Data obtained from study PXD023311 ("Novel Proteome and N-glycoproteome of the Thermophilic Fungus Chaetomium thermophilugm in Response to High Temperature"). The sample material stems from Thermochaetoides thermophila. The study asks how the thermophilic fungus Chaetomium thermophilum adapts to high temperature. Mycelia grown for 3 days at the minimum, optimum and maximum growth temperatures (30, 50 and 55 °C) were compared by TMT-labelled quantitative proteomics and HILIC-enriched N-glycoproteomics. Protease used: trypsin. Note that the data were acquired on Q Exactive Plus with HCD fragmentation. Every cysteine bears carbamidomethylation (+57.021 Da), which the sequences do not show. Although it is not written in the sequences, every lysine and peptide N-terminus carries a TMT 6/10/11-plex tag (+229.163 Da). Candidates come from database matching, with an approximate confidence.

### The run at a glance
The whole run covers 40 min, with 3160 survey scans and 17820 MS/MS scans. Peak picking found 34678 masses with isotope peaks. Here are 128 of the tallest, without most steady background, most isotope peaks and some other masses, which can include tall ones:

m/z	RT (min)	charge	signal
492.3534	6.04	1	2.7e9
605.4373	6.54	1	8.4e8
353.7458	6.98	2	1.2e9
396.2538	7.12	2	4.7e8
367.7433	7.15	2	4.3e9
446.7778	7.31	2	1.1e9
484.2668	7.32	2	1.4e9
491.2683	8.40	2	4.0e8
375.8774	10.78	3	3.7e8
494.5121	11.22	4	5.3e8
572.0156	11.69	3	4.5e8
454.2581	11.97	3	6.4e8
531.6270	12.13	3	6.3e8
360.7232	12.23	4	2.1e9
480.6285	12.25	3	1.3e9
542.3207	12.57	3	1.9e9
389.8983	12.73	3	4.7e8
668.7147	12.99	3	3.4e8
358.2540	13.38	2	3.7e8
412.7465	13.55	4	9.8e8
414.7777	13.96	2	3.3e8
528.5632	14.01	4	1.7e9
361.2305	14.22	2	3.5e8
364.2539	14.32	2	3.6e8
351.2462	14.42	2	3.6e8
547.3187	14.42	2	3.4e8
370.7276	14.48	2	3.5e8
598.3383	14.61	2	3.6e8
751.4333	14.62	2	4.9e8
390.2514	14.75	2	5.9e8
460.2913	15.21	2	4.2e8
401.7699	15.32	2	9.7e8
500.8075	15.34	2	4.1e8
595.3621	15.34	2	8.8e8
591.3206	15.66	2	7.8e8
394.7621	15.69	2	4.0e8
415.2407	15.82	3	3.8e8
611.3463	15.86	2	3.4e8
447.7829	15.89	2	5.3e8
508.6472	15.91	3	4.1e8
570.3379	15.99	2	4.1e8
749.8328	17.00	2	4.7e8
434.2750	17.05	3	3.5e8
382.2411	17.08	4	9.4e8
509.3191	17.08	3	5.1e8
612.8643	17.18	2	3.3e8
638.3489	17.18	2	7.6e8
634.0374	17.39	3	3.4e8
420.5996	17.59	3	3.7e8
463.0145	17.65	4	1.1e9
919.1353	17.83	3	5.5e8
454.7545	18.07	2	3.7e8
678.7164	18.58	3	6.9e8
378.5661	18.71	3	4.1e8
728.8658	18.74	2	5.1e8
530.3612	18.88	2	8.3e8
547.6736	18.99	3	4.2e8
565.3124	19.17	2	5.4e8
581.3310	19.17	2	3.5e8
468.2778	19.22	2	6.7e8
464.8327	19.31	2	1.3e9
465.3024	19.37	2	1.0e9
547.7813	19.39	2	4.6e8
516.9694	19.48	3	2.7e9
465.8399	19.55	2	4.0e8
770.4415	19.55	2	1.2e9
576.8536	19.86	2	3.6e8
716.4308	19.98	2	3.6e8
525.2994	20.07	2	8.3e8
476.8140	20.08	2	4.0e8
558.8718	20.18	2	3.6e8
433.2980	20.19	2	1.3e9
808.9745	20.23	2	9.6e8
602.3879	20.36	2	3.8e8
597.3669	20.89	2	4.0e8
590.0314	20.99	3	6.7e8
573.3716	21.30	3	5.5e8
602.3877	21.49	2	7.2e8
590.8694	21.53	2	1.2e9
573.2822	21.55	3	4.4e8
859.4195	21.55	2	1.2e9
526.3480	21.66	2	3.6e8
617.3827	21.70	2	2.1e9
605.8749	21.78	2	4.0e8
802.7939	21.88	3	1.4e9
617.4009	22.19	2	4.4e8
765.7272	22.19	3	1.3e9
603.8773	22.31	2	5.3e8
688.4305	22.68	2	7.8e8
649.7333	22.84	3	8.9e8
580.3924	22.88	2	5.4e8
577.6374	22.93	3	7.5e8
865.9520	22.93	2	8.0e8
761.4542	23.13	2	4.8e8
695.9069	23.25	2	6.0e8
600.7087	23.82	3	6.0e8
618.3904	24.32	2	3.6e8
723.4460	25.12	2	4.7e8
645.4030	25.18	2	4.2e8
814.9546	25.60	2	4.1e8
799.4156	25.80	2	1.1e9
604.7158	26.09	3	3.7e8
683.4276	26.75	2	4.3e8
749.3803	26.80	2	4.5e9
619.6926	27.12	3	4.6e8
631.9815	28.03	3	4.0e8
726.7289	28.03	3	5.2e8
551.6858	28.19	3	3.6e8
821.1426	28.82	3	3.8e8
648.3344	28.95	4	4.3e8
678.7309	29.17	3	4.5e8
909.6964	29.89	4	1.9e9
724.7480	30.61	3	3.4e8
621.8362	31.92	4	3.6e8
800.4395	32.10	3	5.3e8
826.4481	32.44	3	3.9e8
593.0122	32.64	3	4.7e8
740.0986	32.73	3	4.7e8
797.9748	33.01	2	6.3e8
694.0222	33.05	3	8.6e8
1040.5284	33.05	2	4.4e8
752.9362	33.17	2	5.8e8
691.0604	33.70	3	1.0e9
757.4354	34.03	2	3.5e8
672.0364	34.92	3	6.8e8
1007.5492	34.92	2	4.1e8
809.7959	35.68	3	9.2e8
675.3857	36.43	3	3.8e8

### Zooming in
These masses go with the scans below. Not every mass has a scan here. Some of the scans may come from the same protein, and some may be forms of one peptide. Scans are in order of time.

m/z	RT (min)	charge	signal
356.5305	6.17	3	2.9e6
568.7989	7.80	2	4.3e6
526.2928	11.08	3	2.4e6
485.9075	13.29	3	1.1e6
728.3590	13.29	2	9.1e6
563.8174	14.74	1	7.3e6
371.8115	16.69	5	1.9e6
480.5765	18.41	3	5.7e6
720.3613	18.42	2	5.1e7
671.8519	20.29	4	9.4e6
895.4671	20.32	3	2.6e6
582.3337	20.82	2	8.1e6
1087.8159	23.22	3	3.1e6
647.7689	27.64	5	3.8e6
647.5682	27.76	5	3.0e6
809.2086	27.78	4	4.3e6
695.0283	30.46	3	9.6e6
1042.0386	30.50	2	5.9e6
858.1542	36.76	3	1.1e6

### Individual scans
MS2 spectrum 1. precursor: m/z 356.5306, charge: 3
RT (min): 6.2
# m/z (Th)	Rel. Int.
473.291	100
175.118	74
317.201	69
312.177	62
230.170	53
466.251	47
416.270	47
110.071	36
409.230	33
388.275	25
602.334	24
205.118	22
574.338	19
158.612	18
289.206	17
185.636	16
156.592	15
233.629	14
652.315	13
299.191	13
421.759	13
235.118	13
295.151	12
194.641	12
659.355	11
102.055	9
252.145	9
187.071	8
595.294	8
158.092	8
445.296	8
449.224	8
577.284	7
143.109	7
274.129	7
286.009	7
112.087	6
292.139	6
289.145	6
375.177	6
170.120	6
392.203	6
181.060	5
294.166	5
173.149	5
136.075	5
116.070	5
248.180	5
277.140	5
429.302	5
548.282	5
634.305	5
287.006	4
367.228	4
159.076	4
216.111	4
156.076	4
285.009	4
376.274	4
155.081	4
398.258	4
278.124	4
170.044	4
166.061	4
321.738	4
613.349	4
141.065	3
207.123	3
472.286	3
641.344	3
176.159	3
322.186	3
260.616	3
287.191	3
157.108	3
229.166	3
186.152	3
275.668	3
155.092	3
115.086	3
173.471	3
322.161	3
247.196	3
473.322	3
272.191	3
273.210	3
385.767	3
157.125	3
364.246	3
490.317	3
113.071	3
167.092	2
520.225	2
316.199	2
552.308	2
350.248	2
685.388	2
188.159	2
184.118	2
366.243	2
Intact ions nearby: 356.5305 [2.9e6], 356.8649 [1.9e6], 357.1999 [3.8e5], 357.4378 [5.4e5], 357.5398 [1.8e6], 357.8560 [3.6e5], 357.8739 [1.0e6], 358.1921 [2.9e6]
Matches:
1. SVGEGPHR (confidence 0.99)
Protein: Uncharacterized protein (CTHT_0007650, G0RYR7, Chaetomium thermophilum)
Labelled peaks: E immonium at 102.055; H immonium at 110.071; R-NH3 immonium at 112.087; internal-GP at 155.081; y2++ at 156.592; y1-H2O at 157.108; y1-NH3 at 158.092; internal-GE-CO at 159.076; y1 at 175.118; internal-GE at 187.071; y3++ at 205.118; internal-PH-CO at 207.123; tag ion at 230.170; y4++ at 233.629; internal-PH at 235.118; y5-H2O++ at 289.145; a1 at 289.206; internal-GPH at 292.139; y2-H2O at 294.166; y2-NH3 at 295.151; y2 at 312.177; b1 at 317.201; a2 at 388.275; y3-NH3 at 392.203; b2-H2O at 398.258; y3 at 409.230; b2 at 416.270; a3 at 445.296; y4-NH3 at 449.224; y4 at 466.251; b3 at 473.291; a4 at 574.338; y5-H2O at 577.284; y5 at 595.294; b4 at 602.334; y6-H2O at 634.305; b5-H2O at 641.344; y6 at 652.315; b5 at 659.355

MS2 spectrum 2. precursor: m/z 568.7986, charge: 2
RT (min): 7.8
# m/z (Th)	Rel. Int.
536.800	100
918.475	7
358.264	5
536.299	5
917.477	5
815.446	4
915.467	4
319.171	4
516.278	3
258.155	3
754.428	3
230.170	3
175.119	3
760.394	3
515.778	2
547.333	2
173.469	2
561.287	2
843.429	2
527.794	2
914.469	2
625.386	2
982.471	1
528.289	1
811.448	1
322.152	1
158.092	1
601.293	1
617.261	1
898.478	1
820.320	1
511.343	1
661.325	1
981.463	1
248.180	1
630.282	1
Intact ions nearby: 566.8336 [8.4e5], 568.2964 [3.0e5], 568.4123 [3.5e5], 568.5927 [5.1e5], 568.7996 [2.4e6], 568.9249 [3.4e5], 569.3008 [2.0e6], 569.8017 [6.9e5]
Matches:
1. M[+15.9949]VVNEGSR (confidence 0.90)
Protein: Uncharacterized protein (CTHT_0062300, G0SE38, Chaetomium thermophilum)
Labelled peaks: y1-NH3 at 158.092; y1 at 175.119; tag ion at 230.170; y3 at 319.171; b3-CH4SO at 511.343; prec-CH4SO++ at 536.800; b4-CH4SO at 625.386; y6 at 661.325; b5-CH4SO at 754.428; y7 at 760.394; b6-CH4SO at 811.448; b7-CH4SO at 898.478

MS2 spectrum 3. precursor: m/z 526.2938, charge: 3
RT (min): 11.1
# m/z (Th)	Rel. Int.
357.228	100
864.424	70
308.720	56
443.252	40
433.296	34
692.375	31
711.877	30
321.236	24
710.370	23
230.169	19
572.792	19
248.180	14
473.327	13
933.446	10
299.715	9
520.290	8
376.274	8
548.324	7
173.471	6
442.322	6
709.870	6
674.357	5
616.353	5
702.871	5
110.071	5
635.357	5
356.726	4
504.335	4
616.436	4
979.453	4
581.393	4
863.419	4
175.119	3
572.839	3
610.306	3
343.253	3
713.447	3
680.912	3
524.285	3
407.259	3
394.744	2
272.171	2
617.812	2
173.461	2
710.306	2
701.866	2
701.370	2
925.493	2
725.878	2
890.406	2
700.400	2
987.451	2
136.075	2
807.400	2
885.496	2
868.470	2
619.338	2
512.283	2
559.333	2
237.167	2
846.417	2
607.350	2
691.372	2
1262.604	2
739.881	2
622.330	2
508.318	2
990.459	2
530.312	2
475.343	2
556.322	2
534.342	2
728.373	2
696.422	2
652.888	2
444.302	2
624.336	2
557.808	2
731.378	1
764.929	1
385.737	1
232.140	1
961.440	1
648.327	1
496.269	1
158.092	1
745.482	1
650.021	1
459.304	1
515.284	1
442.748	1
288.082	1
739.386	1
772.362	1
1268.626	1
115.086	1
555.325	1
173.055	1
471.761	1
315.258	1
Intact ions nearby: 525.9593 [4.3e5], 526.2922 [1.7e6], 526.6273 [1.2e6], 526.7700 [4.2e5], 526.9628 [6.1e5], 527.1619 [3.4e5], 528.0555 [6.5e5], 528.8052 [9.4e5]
Matches:
1. LVRN[+0.9840]GDGSDGK (confidence 0.99)
Protein: Uncharacterized protein (CTHT_0062300, G0SE38, Chaetomium thermophilum)
Labelled peaks: internal-N[+0.9840]G at 173.055; tag ion at 230.169; internal-N[+0.9840]GD at 288.082; b3++ at 299.715; a1 at 315.258; b1 at 343.253; b4++ at 357.228; y1 at 376.274; b5++ at 385.737; y2 at 433.296; b2 at 442.322; b6++ at 443.252; b7++ at 471.761; b8++ at 515.284; prec-H2O+++ at 520.290; y3-H2O at 530.312; y3 at 548.324; b9++ at 572.792; b3-NH3 at 581.393; y10++ at 617.812; y4 at 635.357; y5 at 692.375; b4-NH3 at 696.422; b4 at 713.447; y6 at 807.400; y7-H2O at 846.417; y7 at 864.424; b6-NH3 at 868.470; b6 at 885.496; b7-NH3 at 925.493; y8-H2O at 961.440; y8 at 979.453

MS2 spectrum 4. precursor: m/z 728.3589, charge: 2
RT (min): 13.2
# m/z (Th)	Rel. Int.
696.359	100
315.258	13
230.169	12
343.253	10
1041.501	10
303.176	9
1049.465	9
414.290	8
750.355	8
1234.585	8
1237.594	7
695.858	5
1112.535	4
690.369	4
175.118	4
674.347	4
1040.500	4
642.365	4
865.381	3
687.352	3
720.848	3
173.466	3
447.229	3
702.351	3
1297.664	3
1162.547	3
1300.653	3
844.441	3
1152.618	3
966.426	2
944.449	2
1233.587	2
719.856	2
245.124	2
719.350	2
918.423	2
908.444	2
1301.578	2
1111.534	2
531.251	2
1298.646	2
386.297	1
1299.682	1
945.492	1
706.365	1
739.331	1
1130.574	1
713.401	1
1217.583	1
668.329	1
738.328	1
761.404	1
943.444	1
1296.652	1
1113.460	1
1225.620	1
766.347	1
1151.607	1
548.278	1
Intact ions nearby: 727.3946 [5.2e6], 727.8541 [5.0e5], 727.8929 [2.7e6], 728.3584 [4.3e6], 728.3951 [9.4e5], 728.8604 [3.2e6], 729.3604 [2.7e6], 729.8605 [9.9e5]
Matches:
1. IM[+15.9949]TDAMTGQSR (confidence 0.95)
Protein: RRM domain-containing protein (CTHT_0055850, G0SC42, Chaetomium thermophilum)
Labelled peaks: y1 at 175.118; tag ion at 230.169; y2-NH3 at 245.124; a1 at 315.258; b1 at 343.253; y4 at 447.229; y5-NH3 at 531.251; y5 at 548.278; b4-CH4SO at 642.365; prec-CH4SO++ at 696.359; b4 at 706.365; b5-CH4SO at 713.401; prec-H2O++ at 719.350; prec-H2O++ 13C at 719.856; y7 at 750.355; b6-CH4SO at 844.441; y8 at 865.381; b6 at 908.444; b7-CH4SO at 945.492; y9 at 966.426; y10-CH4SO at 1049.465; y10 at 1113.460; b9-CH4SO at 1130.574
Probably co-isolated: LAPPPTTEDQR, charge 2, m/z 727.40; its peaks: y2 at 303.176; b2 at 414.290; y8 at 943.444; y9 at 1040.500; y10 at 1111.534; b9 at 1151.607

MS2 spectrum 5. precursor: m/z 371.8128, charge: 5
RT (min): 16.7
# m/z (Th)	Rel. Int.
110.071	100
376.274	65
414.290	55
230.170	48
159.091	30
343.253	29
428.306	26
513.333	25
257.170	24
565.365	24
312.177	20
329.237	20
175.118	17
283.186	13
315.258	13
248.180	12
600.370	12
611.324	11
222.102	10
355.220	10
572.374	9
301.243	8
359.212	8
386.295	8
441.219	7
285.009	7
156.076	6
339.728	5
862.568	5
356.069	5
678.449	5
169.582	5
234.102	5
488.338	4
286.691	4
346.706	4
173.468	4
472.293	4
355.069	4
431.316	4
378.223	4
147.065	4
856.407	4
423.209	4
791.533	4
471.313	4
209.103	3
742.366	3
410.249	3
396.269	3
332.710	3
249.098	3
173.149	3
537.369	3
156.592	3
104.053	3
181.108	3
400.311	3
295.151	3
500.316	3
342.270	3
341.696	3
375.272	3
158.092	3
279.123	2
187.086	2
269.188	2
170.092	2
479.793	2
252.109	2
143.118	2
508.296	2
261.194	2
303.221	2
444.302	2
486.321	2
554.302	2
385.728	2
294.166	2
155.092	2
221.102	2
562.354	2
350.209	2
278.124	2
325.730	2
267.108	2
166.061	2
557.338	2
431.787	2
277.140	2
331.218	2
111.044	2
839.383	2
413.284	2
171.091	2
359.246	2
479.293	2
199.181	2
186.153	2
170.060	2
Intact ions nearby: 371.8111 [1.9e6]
Matches:
1. VVHILAHNMGLEHR (confidence 0.99)
Protein: Uncharacterized protein (CTHT_0007650, G0RYR7, Chaetomium thermophilum)
Labelled peaks: M immonium at 104.053; H immonium at 110.071; y2++ at 156.592; y1-NH3 at 158.092; y1 at 175.118; tag ion at 230.170; b3++ at 283.186; y2-H2O at 294.166; y2-NH3 at 295.151; a1 at 301.243; y2 at 312.177; b1 at 329.237; b4++ at 339.728; b5++ at 396.269; a2 at 400.311; y3-H2O at 423.209; b2 at 428.306; b6++ at 431.787; y3 at 441.219; b7++ at 500.316; a3 at 537.369; y4 at 554.302; b8++ at 557.338; b3 at 565.365; y5 at 611.324; b4 at 678.449; y6 at 742.366; b5 at 791.533; y7-NH3 at 839.383; y7 at 856.407; b6 at 862.568

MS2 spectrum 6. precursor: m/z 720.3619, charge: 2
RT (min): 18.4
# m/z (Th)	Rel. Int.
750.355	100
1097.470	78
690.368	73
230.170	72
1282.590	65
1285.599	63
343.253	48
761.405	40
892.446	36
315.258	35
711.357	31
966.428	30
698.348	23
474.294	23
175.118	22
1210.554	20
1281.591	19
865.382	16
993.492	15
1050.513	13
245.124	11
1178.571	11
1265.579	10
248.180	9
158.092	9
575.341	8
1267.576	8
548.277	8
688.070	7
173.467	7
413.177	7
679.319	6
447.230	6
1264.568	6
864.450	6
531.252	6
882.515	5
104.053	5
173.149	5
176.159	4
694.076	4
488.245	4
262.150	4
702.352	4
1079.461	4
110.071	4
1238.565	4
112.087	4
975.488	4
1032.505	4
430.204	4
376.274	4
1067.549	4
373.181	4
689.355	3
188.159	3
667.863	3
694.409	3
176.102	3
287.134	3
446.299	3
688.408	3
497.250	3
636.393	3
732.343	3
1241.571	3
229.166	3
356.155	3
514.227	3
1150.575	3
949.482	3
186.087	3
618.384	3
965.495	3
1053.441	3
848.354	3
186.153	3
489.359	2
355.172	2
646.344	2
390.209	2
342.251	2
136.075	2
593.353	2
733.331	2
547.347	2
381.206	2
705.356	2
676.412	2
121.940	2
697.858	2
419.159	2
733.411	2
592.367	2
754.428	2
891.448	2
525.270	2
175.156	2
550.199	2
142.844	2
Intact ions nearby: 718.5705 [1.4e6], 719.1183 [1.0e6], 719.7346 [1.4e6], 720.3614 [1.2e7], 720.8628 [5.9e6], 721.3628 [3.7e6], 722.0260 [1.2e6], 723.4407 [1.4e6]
Against scan 4, the neutral mass is about 15.99 Da lighter. Recurring here: scan 4's b1, y1, y4, y5, y7, y8 and y9. Moved by the same mass: scan 4's b4 to 690.368, b6 to 892.446, y10 to 1097.470.
Matches:
1. IMTDAMTGQSR (confidence 0.99)
Protein: RRM domain-containing protein (CTHT_0055850, G0SC42, Chaetomium thermophilum)
Labelled peaks: M immonium at 104.053; R-NH3 immonium at 112.087; y1-NH3 at 158.092; y1 at 175.118; internal-GQ at 186.087; tag ion at 230.170; y2-NH3 at 245.124; y2 at 262.150; internal-TGQ at 287.134; a1 at 315.258; b1 at 343.253; y3-NH3 at 373.181; y3 at 390.209; internal-MTDA at 419.159; y4-NH3 at 430.204; a2 at 446.299; y4 at 447.230; b2 at 474.294; y5-NH3 at 531.252; a3 at 547.347; y5 at 548.277; b3 at 575.341; y6 at 679.319; b4 at 690.368; prec-H2O++ at 711.357; y7-H2O at 732.343; y7-NH3 at 733.331; a5 at 733.411; y7 at 750.355; b5 at 761.405; y8-NH3 at 848.354; a6 at 864.450; y8 at 865.382; b6 at 892.446; a7 at 965.495; y9 at 966.428; b7-H2O at 975.488; b7 at 993.492; b8-H2O at 1032.505; b8 at 1050.513; y10-H2O at 1079.461; y10 at 1097.470; a9 at 1150.575; b9 at 1178.571

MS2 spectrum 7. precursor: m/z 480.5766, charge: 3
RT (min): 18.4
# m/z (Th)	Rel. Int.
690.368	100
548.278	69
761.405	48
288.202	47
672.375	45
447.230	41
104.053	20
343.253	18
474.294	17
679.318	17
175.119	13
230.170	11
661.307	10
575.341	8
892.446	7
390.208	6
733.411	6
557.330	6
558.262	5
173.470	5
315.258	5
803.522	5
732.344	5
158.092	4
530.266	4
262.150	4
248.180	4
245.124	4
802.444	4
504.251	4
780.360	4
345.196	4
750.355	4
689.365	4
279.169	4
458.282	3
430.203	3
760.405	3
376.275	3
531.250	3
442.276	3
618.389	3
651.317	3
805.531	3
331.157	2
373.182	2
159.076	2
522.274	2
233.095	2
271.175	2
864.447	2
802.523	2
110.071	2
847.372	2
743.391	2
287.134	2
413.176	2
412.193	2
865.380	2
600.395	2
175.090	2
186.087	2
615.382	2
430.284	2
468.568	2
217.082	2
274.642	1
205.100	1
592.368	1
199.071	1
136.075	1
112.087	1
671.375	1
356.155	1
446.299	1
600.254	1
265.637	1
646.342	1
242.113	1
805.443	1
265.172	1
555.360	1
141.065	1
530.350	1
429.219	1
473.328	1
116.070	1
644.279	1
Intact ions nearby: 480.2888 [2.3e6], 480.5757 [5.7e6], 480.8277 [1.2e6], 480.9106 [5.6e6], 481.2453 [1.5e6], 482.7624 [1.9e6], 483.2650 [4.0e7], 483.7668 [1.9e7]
Same neutral mass as scan 6, at another charge and at about the same time. Shared peaks include scan 6's y1, y2, y3, y4, y5, y6, y7 and y8.
Matches:
1. IMTDAMTGQSR (confidence 0.99)
Protein: RRM domain-containing protein (CTHT_0055850, G0SC42, Chaetomium thermophilum)
Labelled peaks: M immonium at 104.053; R-NH3 immonium at 112.087; internal-TG-H2O at 141.065; y1-NH3 at 158.092; internal-TG at 159.076; y1 at 175.119; internal-GQ at 186.087; internal-TD-H2O at 199.071; internal-MT-CO at 205.100; internal-TD at 217.082; tag ion at 230.170; internal-MT at 233.095; y2-NH3 at 245.124; y2 at 262.150; y5-H2O++ at 265.637; y5++ at 274.642; internal-TGQ at 287.134; a1 at 315.258; y6-H2O++ at 331.157; b1 at 343.253; y3-NH3 at 373.182; y3 at 390.208; y4-H2O at 429.219; y4-NH3 at 430.203; a2 at 446.299; y4 at 447.230; b2 at 474.294; y5-H2O at 530.266; y5-NH3 at 531.250; y5 at 548.278; b3-H2O at 557.330; b3 at 575.341; y6-H2O at 661.307; y6 at 679.318; b4 at 690.368; y7-H2O at 732.344; a5 at 733.411; b5-H2O at 743.391; y7 at 750.355; b5 at 761.405; y8-H2O at 847.372; a6 at 864.447; y8 at 865.380; b6 at 892.446

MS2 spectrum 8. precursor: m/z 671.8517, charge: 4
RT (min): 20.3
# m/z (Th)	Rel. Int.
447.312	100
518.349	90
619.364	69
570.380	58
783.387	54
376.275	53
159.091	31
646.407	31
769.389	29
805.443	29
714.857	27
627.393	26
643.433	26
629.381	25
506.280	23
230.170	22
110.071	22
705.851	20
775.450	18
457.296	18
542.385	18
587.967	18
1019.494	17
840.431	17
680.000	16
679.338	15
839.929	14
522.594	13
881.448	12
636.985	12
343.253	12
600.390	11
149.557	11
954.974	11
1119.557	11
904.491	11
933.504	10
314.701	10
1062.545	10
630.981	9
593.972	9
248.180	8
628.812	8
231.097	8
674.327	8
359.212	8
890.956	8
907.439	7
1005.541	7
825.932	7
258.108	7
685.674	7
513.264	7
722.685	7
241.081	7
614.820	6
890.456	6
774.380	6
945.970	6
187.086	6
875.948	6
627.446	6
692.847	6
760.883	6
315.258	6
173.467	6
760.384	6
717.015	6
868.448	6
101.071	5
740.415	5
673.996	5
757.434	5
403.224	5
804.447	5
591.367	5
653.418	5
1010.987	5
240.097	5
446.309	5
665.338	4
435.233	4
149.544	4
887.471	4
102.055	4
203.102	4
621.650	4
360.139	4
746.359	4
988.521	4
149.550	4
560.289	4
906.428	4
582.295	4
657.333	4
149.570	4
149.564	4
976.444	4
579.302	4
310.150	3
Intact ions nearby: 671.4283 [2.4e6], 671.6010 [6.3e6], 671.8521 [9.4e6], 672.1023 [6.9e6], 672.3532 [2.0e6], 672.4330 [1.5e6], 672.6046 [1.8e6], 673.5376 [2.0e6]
Matches:
1. EFLWQEGHTAHLTEEQAAK selected as M+1 (confidence 0.99)
Protein: proline--tRNA ligase (CTHT_0036140, G0S7A3, Chaetomium thermophilum)
Labelled peaks: Q immonium at 101.071; E immonium at 102.055; H immonium at 110.071; W immonium at 159.091; internal-TE-CO at 203.102; tag ion at 230.170; internal-TE at 231.097; internal-QE-H2O at 240.097; internal-QE at 258.108; internal-HTA at 310.150; b1 at 359.212; internal-TEE at 360.139; y1 at 376.275; y2 at 447.312; b2 at 506.280; y3 at 518.349; b11+++ at 522.594; b12+++ at 560.289; a3 at 591.367; b13+++ at 593.972; b3 at 619.364; b8++ at 628.812; y4-NH3 at 629.381; b14+++ at 636.985; y4 at 646.407; b9++ at 679.338; b15+++ at 680.000; b10-H2O++ at 705.851; b10++ at 714.857; b16+++ at 722.685; b17+++ at 746.359; y5-H2O at 757.434; b11-H2O++ at 774.380; y5 at 775.450; b11++ at 783.387; b4 at 805.443; b12++ at 839.929; b12++ 13C at 840.431; y14++ at 875.948; b13-H2O++ at 881.448; y6-NH3 at 887.471; b13++ at 890.456; b13++ 13C at 890.956; y6 at 904.491; b5 at 933.504; b14-H2O++ at 945.970; b14++ at 954.974; y7-NH3 at 988.521; y7 at 1005.541; b15-NH3++ at 1010.987; b15++ at 1019.494; b6 at 1062.545; b7 at 1119.557

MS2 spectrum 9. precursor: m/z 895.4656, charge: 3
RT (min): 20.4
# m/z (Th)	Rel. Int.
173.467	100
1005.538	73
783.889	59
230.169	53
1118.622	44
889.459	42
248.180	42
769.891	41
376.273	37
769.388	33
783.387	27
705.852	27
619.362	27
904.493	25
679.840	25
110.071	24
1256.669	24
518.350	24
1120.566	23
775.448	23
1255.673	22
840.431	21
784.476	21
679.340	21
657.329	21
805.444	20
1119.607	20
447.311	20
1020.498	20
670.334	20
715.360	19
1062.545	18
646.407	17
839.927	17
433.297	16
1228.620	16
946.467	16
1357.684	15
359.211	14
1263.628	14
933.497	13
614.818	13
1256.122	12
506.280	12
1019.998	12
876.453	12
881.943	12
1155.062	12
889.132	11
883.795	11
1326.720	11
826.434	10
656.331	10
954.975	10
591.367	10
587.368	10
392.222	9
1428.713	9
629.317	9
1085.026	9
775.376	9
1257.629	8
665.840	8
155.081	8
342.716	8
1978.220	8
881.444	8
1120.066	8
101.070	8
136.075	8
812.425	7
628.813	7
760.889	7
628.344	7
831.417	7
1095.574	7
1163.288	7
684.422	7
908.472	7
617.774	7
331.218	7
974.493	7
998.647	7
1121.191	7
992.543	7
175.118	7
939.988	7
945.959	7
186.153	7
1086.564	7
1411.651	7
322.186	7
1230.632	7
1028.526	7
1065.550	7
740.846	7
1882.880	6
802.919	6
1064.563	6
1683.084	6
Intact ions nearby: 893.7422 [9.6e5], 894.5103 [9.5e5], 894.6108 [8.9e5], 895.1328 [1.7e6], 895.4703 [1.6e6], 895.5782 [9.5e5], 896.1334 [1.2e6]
Matches:
1. EFLWQEGHTAHLTEEQAAK selected as M+1 (confidence 0.99)
Protein: proline--tRNA ligase (CTHT_0036140, G0S7A3, Chaetomium thermophilum)
Labelled peaks: Q immonium at 101.070; H immonium at 110.071; tag ion at 230.169; internal-AHL at 322.186; a1 at 331.218; b1 at 359.211; y1 at 376.273; y2 at 447.311; b2 at 506.280; y3 at 518.350; a3 at 591.367; b3 at 619.362; y9++ at 628.344; b8++ at 628.813; b8++ 13C at 629.317; y4 at 646.407; b9-H2O++ at 670.334; b9++ at 679.340; b9++ 13C at 679.840; b10-H2O++ at 705.852; y5 at 775.448; b11++ at 783.387; b11++ 13C at 783.889; y13-NH3++ at 802.919; b4 at 805.444; b12-NH3++ at 831.417; b12++ at 839.927; b12++ 13C at 840.431; b13-H2O++ at 881.444; b13-NH3++ at 881.943; prec-H2O+++ at 889.132; prec-NH3+++ at 889.459; y6 at 904.493; b5 at 933.497; b14-H2O++ at 945.959; b14-NH3++ at 946.467; b14++ at 954.975; y7 at 1005.538; b6 at 1062.545; y8 at 1118.622; y9 at 1255.673; y9 13C at 1256.669; y10 at 1326.720; b9 at 1357.684; b10 at 1428.713

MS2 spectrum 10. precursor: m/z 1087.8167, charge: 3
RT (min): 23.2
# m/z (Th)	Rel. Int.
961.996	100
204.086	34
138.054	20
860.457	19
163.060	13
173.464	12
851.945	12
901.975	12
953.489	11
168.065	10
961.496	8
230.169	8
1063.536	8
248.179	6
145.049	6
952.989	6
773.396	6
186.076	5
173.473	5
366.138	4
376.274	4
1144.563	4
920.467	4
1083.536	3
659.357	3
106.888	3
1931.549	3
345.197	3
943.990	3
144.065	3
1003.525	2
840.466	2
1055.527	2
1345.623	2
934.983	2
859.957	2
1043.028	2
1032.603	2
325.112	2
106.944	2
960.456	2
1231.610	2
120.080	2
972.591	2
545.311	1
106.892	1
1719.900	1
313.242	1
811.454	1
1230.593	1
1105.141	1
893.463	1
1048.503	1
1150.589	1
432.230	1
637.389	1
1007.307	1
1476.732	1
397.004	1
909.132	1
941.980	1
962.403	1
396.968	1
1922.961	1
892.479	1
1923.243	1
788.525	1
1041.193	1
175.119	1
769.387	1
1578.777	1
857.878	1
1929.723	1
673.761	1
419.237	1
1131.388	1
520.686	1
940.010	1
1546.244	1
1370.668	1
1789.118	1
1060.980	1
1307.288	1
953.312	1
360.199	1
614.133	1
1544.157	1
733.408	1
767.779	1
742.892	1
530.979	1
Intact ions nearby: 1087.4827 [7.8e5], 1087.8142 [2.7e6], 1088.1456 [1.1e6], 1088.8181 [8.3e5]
Matches:
1. DSINNFYFN[+1540.5285]K selected as M+1 (confidence 0.90)
Protein: Alpha-glucuronidase (aguA, G0S1X2, Chaetomium thermophilum)
Labelled peaks: F immonium at 120.080; HexNAc fragment oxonium at 138.054; HexNAc fragment oxonium at 144.065; HexNAc-2H2O oxonium at 168.065; HexNAc-H2O oxonium at 186.076; HexNAc oxonium at 204.086; tag ion at 230.169; b1 at 345.197; HexHexNAc oxonium at 366.138; y1 at 376.274; b2 at 432.230; b3 at 545.311; y3 at 637.389; b4 at 659.357; b5 at 773.396; Y0++ at 860.457; b6 at 920.467; Y1++ at 961.996; Y2++ at 1063.536; b7 at 1083.536; Y3++ at 1144.563; b8 at 1230.593; Y0 at 1719.900; Y1 at 1922.961

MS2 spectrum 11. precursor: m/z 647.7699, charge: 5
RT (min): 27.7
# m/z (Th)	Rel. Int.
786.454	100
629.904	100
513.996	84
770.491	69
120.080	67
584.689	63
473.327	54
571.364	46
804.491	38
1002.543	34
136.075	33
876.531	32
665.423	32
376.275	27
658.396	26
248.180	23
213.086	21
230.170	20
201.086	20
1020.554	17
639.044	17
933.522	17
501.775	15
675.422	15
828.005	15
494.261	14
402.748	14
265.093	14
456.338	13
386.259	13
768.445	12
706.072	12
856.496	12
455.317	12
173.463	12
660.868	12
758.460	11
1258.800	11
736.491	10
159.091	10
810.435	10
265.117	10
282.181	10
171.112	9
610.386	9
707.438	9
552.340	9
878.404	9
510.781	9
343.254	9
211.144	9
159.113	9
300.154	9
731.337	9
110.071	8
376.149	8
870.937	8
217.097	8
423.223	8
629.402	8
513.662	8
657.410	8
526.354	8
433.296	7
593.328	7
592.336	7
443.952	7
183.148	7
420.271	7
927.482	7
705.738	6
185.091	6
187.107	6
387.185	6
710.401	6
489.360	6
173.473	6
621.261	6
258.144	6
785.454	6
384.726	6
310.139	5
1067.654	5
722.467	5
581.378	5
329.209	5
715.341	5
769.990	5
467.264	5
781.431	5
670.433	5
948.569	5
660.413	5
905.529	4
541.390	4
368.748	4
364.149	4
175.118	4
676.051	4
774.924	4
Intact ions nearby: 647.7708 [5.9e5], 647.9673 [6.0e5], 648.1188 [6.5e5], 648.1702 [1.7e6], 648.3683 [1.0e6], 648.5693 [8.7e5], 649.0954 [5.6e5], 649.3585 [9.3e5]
Matches:
1. LLDSQFSVAEYPDPLAPKPPHPK selected as M+1 (confidence 0.99)
Protein: Uncharacterized protein (CTHT_0054750, G0SBT8, Chaetomium thermophilum)
Labelled peaks: H immonium at 110.071; F immonium at 120.080; Y immonium at 136.075; internal-SV-CO at 159.113; internal-VA at 171.112; internal-PL-CO at 183.148; internal-PD-CO at 185.091; internal-SV at 187.107; internal-AE at 201.086; internal-PL at 211.144; internal-PD at 213.086; tag ion at 230.170; internal-SVA at 258.144; internal-PLA at 282.181; internal-VAE at 300.154; internal-PDP at 310.139; b1 at 343.254; internal-AEY at 364.149; internal-YPD at 376.149; y1 at 376.275; internal-SVAE at 387.185; y5++ at 402.748; y7+++ at 420.271; internal-PDPL at 423.223; y8+++ at 443.952; y2-H2O at 455.317; b2 at 456.338; y2 at 473.327; internal-PDPLA at 494.261; y10+++ at 513.996; internal-APK at 526.354; y11+++ at 552.340; b3 at 571.364; y6++ at 581.378; y12+++ at 584.689; y3 at 610.386; y7++ at 629.904; y13+++ at 639.044; b4 at 658.396; y8++ at 665.423; y15+++ at 705.738; y15+++ 13C at 706.072; y4 at 707.438; internal-PLAPK at 736.491; a5 at 758.460; b5-H2O at 768.445; y10++ at 770.491; b5 at 786.454; y5 at 804.491; y11++ at 828.005; y12++ at 876.531; a6 at 905.529; b6 at 933.522; b7-H2O at 1002.543; b7 at 1020.554; y7 at 1258.800

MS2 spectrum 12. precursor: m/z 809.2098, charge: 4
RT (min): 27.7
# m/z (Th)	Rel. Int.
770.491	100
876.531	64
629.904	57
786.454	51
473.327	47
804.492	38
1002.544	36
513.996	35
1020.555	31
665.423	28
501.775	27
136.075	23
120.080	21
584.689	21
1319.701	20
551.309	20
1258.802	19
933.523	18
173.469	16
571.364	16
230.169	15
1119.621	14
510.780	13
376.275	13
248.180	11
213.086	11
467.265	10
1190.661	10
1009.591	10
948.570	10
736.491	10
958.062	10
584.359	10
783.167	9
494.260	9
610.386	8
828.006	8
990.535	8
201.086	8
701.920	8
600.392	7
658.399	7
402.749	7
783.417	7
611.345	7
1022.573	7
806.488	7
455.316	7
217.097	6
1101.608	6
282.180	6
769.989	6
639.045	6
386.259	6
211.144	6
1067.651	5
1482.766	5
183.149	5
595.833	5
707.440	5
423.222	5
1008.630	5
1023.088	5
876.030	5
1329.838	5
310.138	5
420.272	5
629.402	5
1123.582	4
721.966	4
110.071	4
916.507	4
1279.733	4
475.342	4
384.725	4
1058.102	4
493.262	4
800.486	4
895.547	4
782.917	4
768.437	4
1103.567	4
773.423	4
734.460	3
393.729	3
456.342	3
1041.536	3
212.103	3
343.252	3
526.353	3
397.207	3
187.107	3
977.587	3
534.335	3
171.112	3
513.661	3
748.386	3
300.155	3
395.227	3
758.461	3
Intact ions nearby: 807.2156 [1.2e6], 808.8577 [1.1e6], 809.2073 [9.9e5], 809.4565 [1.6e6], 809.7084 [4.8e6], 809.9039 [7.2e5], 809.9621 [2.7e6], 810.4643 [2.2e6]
Matches:
1. LLDSQFSVAEYPDPLAPKPPHPK (confidence 0.99)
Protein: Uncharacterized protein (CTHT_0054750, G0SBT8, Chaetomium thermophilum)
Labelled peaks: H immonium at 110.071; F immonium at 120.080; Y immonium at 136.075; internal-VA at 171.112; internal-PL-CO at 183.149; internal-SV at 187.107; internal-AE at 201.086; internal-PL at 211.144; internal-PD at 213.086; tag ion at 230.169; internal-PLA at 282.180; internal-VAE at 300.155; internal-PDP at 310.138; b1 at 343.252; y1 at 376.275; internal-DPLA at 397.207; y5++ at 402.749; y7+++ at 420.272; internal-PDPL at 423.222; y2-H2O at 455.316; b2 at 456.342; y2 at 473.327; internal-PDPLA at 494.260; y10+++ at 513.996; internal-APK at 526.353; b3 at 571.364; y12+++ at 584.689; y3 at 610.386; y7++ at 629.904; y13+++ at 639.045; b4 at 658.399; y8++ at 665.423; y4 at 707.440; y9++ at 721.966; internal-PLAPK at 736.491; a5 at 758.461; b5-H2O at 768.437; y10++ at 770.491; b5 at 786.454; y5 at 804.492; y11++ at 828.006; y12++ at 876.531; b6 at 933.523; y13++ at 958.062; b7-H2O at 1002.544; b7 at 1020.555; y15++ at 1058.102; b8-H2O at 1101.608; b8 at 1119.621; b9 at 1190.661; y7 at 1258.802; b10 at 1319.701; y8 at 1329.838; b11 at 1482.766

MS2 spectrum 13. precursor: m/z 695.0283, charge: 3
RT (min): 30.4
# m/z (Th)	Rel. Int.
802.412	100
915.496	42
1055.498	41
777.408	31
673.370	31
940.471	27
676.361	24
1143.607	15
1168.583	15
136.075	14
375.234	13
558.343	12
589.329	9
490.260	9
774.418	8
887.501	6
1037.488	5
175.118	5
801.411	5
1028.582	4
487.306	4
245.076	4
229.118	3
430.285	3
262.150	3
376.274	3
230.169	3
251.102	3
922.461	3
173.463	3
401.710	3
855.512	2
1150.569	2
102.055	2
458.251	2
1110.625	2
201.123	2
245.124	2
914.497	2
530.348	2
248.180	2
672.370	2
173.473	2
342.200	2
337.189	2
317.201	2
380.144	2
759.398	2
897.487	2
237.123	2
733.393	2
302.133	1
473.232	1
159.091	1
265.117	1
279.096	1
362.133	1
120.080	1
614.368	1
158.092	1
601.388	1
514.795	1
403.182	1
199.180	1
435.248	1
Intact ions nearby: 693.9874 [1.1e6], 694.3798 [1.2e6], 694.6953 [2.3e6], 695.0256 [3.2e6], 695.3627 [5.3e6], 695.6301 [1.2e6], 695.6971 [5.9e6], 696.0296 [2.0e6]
Matches:
1. SLGADEIIDYTSVDLSR (confidence 0.99)
Protein: Enoyl reductase (ER) domain-containing protein (CTHT_0031730, G0S4U7, Chaetomium thermophilum)
Labelled peaks: E immonium at 102.055; Y immonium at 136.075; y1-NH3 at 158.092; y1 at 175.118; internal-LS at 201.123; internal-ID at 229.118; tag ion at 230.169; y4-NH3++ at 237.123; internal-DE at 245.076; y2-NH3 at 245.124; internal-DY-CO at 251.102; y2 at 262.150; internal-YT at 265.117; internal-DY at 279.096; internal-SVD at 302.133; b1 at 317.201; internal-IID at 342.200; internal-DYT-H2O at 362.133; y3 at 375.234; internal-DYT at 380.144; internal-TSVD at 403.182; b2 at 430.285; y4-NH3 at 473.232; b3 at 487.306; y4 at 490.260; a4 at 530.348; b4 at 558.343; y5 at 589.329; b5 at 673.370; y6 at 676.361; y7-H2O at 759.398; a6 at 774.418; y7 at 777.408; b6 at 802.412; a7 at 887.501; b7-H2O at 897.487; b7 at 915.496; y8-H2O at 922.461; y8 at 940.471; b8 at 1028.582; y9-H2O at 1037.488; y9 at 1055.498; b9 at 1143.607; y10-H2O at 1150.569; y10 at 1168.583

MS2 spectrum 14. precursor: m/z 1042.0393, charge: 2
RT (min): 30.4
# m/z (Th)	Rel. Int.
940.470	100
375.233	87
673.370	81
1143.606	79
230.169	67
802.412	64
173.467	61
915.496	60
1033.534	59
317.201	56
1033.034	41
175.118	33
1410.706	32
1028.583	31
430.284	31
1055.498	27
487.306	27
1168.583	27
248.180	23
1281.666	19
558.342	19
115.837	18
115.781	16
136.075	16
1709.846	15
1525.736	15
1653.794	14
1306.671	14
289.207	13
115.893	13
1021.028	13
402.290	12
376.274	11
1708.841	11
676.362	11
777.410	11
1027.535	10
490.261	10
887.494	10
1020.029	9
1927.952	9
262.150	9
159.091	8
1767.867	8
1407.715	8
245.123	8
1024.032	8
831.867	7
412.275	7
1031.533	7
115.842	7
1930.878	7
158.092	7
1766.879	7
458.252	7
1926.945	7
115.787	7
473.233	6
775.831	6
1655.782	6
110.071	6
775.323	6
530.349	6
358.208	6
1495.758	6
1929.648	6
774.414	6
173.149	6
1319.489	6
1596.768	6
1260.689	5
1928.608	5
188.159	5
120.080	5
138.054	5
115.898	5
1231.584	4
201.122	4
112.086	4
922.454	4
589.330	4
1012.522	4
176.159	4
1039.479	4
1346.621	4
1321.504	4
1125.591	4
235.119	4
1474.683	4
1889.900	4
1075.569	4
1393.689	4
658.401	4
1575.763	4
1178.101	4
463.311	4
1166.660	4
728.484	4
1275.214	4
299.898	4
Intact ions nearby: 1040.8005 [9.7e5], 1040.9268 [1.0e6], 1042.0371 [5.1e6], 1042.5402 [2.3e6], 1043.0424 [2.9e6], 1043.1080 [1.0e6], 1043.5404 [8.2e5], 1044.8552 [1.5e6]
Same neutral mass as scan 13, in a different charge state and at about the same time. Recurring here: that scan's y3, y4, y5, y6, y7, y8, y9 and y10.
Matches:
1. SLGADEIIDYTSVDLSR (confidence 0.99)
Protein: Enoyl reductase (ER) domain-containing protein (CTHT_0031730, G0S4U7, Chaetomium thermophilum)
Labelled peaks: R-NH3 immonium at 112.086; Y immonium at 136.075; y1-NH3 at 158.092; y1 at 175.118; internal-LS at 201.122; tag ion at 230.169; y2-NH3 at 245.123; y2 at 262.150; a1 at 289.207; b1 at 317.201; y3-NH3 at 358.208; y3 at 375.233; a2 at 402.290; b2-H2O at 412.275; b2 at 430.284; y4-NH3 at 473.233; b3 at 487.306; y4 at 490.261; a4 at 530.349; b4 at 558.342; y5 at 589.330; b5 at 673.370; y6 at 676.362; a6 at 774.414; y7 at 777.410; b6 at 802.412; b7 at 915.496; y8-H2O at 922.454; y8 at 940.470; b8 at 1028.583; prec-H2O++ at 1033.034; prec-NH3++ at 1033.534; y9 at 1055.498; b9-H2O at 1125.591; b9 at 1143.606; y10 at 1168.583; y11 at 1281.666; b10 at 1306.671; y12-NH3 at 1393.689; b11 at 1407.715; y12 at 1410.706; y13 at 1525.736; y14 at 1596.768; y15 at 1653.794; b14 at 1708.841; b14 13C at 1709.846; y16 at 1766.879

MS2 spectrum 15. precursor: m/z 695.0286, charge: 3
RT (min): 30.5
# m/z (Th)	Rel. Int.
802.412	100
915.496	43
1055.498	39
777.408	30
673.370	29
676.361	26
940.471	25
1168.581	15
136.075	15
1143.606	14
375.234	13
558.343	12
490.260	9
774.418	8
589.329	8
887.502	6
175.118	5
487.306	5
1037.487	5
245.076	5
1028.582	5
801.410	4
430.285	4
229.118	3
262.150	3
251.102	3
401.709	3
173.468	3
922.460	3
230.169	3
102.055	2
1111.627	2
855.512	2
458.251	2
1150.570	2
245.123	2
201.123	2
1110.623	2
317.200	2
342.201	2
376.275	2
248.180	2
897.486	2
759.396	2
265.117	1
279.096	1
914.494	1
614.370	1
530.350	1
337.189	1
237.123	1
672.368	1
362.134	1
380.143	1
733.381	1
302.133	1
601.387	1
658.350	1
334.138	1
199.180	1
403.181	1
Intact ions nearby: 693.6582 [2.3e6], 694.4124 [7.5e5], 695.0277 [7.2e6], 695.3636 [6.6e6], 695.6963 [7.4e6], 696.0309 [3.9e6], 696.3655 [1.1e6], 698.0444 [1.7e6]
The same neutral mass as scan 14, in a different charge state and at about the same time. Recurring here: that scan's y3, y4, y5, y6, y7, y8, y9 and y10.
Matches:
1. SLGADEIIDYTSVDLSR (confidence 0.99)
Protein: Enoyl reductase (ER) domain-containing protein (CTHT_0031730, G0S4U7, Chaetomium thermophilum)
Labelled peaks: E immonium at 102.055; Y immonium at 136.075; y1 at 175.118; internal-LS at 201.123; internal-ID at 229.118; tag ion at 230.169; y4-NH3++ at 237.123; internal-DE at 245.076; y2-NH3 at 245.123; internal-DY-CO at 251.102; y2 at 262.150; internal-YT at 265.117; internal-DY at 279.096; internal-SVD at 302.133; b1 at 317.200; internal-IID at 342.201; internal-DYT-H2O at 362.134; y3 at 375.234; internal-DYT at 380.143; internal-TSVD at 403.181; b2 at 430.285; b3 at 487.306; y4 at 490.260; a4 at 530.350; b4 at 558.343; y5 at 589.329; y6-H2O at 658.350; b5 at 673.370; y6 at 676.361; y7-H2O at 759.396; a6 at 774.418; y7 at 777.408; b6 at 802.412; a7 at 887.502; b7-H2O at 897.486; b7 at 915.496; y8-H2O at 922.460; y8 at 940.471; b8 at 1028.582; y9-H2O at 1037.487; y9 at 1055.498; b9 at 1143.606; y10-H2O at 1150.570; y10 at 1168.581

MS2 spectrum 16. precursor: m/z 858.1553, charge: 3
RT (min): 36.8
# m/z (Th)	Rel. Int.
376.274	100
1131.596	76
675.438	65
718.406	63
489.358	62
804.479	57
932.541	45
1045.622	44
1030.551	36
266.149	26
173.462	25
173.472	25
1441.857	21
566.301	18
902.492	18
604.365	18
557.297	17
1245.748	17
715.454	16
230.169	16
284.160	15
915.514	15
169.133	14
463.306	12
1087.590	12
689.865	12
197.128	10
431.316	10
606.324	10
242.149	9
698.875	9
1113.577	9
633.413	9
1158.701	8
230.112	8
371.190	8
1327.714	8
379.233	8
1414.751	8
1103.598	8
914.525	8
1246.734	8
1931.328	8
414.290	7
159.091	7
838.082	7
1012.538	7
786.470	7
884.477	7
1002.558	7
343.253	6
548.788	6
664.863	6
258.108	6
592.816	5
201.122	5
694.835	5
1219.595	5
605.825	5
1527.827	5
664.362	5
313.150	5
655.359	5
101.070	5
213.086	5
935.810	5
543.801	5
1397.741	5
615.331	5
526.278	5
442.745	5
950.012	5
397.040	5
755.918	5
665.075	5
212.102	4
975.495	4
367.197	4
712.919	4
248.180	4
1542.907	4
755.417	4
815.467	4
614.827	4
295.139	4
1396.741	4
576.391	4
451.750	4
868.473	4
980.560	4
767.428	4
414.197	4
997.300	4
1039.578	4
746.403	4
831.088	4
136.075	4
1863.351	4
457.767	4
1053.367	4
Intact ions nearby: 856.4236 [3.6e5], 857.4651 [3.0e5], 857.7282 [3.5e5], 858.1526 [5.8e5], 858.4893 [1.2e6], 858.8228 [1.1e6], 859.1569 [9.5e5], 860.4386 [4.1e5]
Matches:
1. LAW[+3.9949]NPSQTPVSILQEWIK (confidence 0.90)
Protein: Alpha-glucuronidase (aguA, G0S1X2, Chaetomium thermophilum)
Labelled peaks: Q immonium at 101.070; W immonium at 159.091; internal-PV-CO at 169.133; internal-PV at 197.128; internal-SI at 201.122; internal-NP at 212.102; internal-QT at 230.112; tag ion at 230.169; internal-LQ at 242.149; internal-QE at 258.108; internal-PVS-H2O at 266.149; internal-PVS at 284.160; internal-PSQ-H2O at 295.139; internal-PSQ at 313.150; b1 at 343.253; internal-LQE at 371.190; y1 at 376.274; internal-PSQT at 414.197; b2 at 414.290; y5-H2O++ at 457.767; y2 at 489.358; b3 at 604.365; y3 at 675.438; y10-NH3++ at 712.919; b4 at 718.406; y4-H2O at 786.470; y4 at 804.479; b5 at 815.467; b6-H2O at 884.477; b6 at 902.492; y5-H2O at 914.525; y5-NH3 at 915.514; y5 at 932.541; a7 at 1002.558; b7-H2O at 1012.538; b7 at 1030.551; y6 at 1045.622; a8 at 1103.598; b8-H2O at 1113.577; b8 at 1131.596; y7 at 1158.701; y8 at 1245.748; b10 at 1327.714; b11-H2O at 1396.741; b11-H2O 13C at 1397.741; b11 at 1414.751; y10 at 1441.857; b12 at 1527.827; y11 at 1542.907

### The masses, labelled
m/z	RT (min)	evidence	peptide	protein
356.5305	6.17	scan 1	SVGEGPHR	Uncharacterized protein (G0RYR7)
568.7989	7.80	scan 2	M[+15.9949]VVNEGSR	Uncharacterized protein (G0SE38)
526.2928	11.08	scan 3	LVRN[+0.9840]GDGSDGK	Uncharacterized protein (G0SE38)
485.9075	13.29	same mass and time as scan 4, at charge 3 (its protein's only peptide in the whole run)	IM[+15.9949]TDAMTGQSR	RRM domain-containing protein (G0SC42) (rests on one peptide)
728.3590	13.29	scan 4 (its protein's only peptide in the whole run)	IM[+15.9949]TDAMTGQSR	RRM domain-containing protein (G0SC42) (rests on one peptide)
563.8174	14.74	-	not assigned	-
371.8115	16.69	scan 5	VVHILAHNMGLEHR	Uncharacterized protein (G0RYR7)
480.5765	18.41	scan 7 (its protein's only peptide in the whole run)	IMTDAMTGQSR	RRM domain-containing protein (G0SC42) (rests on one peptide)
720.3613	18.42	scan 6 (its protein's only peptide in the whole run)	IMTDAMTGQSR	RRM domain-containing protein (G0SC42) (rests on one peptide)
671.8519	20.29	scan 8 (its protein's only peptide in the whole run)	EFLWQEGHTAHLTEEQAAK selected as M+1	proline--tRNA ligase (G0S7A3) (rests on one peptide)
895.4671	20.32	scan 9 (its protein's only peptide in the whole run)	EFLWQEGHTAHLTEEQAAK selected as M+1	proline--tRNA ligase (G0S7A3) (rests on one peptide)
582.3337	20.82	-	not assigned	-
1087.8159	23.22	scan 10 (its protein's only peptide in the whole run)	DSINNFYFN[+1540.5285]K selected as M+1	aguA (rests on one peptide)
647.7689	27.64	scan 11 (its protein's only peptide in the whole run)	LLDSQFSVAEYPDPLAPKPPHPK selected as M+1	Uncharacterized protein (G0SBT8) (rests on one peptide)
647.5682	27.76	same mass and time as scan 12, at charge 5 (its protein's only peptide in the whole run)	LLDSQFSVAEYPDPLAPKPPHPK	Uncharacterized protein (G0SBT8) (rests on one peptide)
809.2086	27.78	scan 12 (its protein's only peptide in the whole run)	LLDSQFSVAEYPDPLAPKPPHPK	Uncharacterized protein (G0SBT8) (rests on one peptide)
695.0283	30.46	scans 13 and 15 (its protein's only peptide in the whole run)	SLGADEIIDYTSVDLSR	Enoyl reductase (ER) domain-containing protein (G0S4U7) (rests on one peptide)
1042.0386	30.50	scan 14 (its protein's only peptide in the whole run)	SLGADEIIDYTSVDLSR	Enoyl reductase (ER) domain-containing protein (G0S4U7) (rests on one peptide)
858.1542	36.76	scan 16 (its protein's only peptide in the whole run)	LAW[+3.9949]NPSQTPVSILQEWIK	aguA (rests on one peptide)

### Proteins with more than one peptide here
- Scans 1 and 5: 2 peptides of Uncharacterized protein (CTHT_0007650, G0RYR7, Chaetomium thermophilum). These scans cover residues 364-385 of its 631 residues.
- Scans 2 and 3: 2 peptides of Uncharacterized protein (CTHT_0062300, G0SE38, Chaetomium thermophilum). These scans cover residues 217-227 and 231-238 of its 322 residues.
- Scans 10 and 16: 2 peptides of Alpha-glucuronidase (aguA, G0S1X2, Chaetomium thermophilum). These scans cover residues 493-510 and 685-694 of its 852 residues.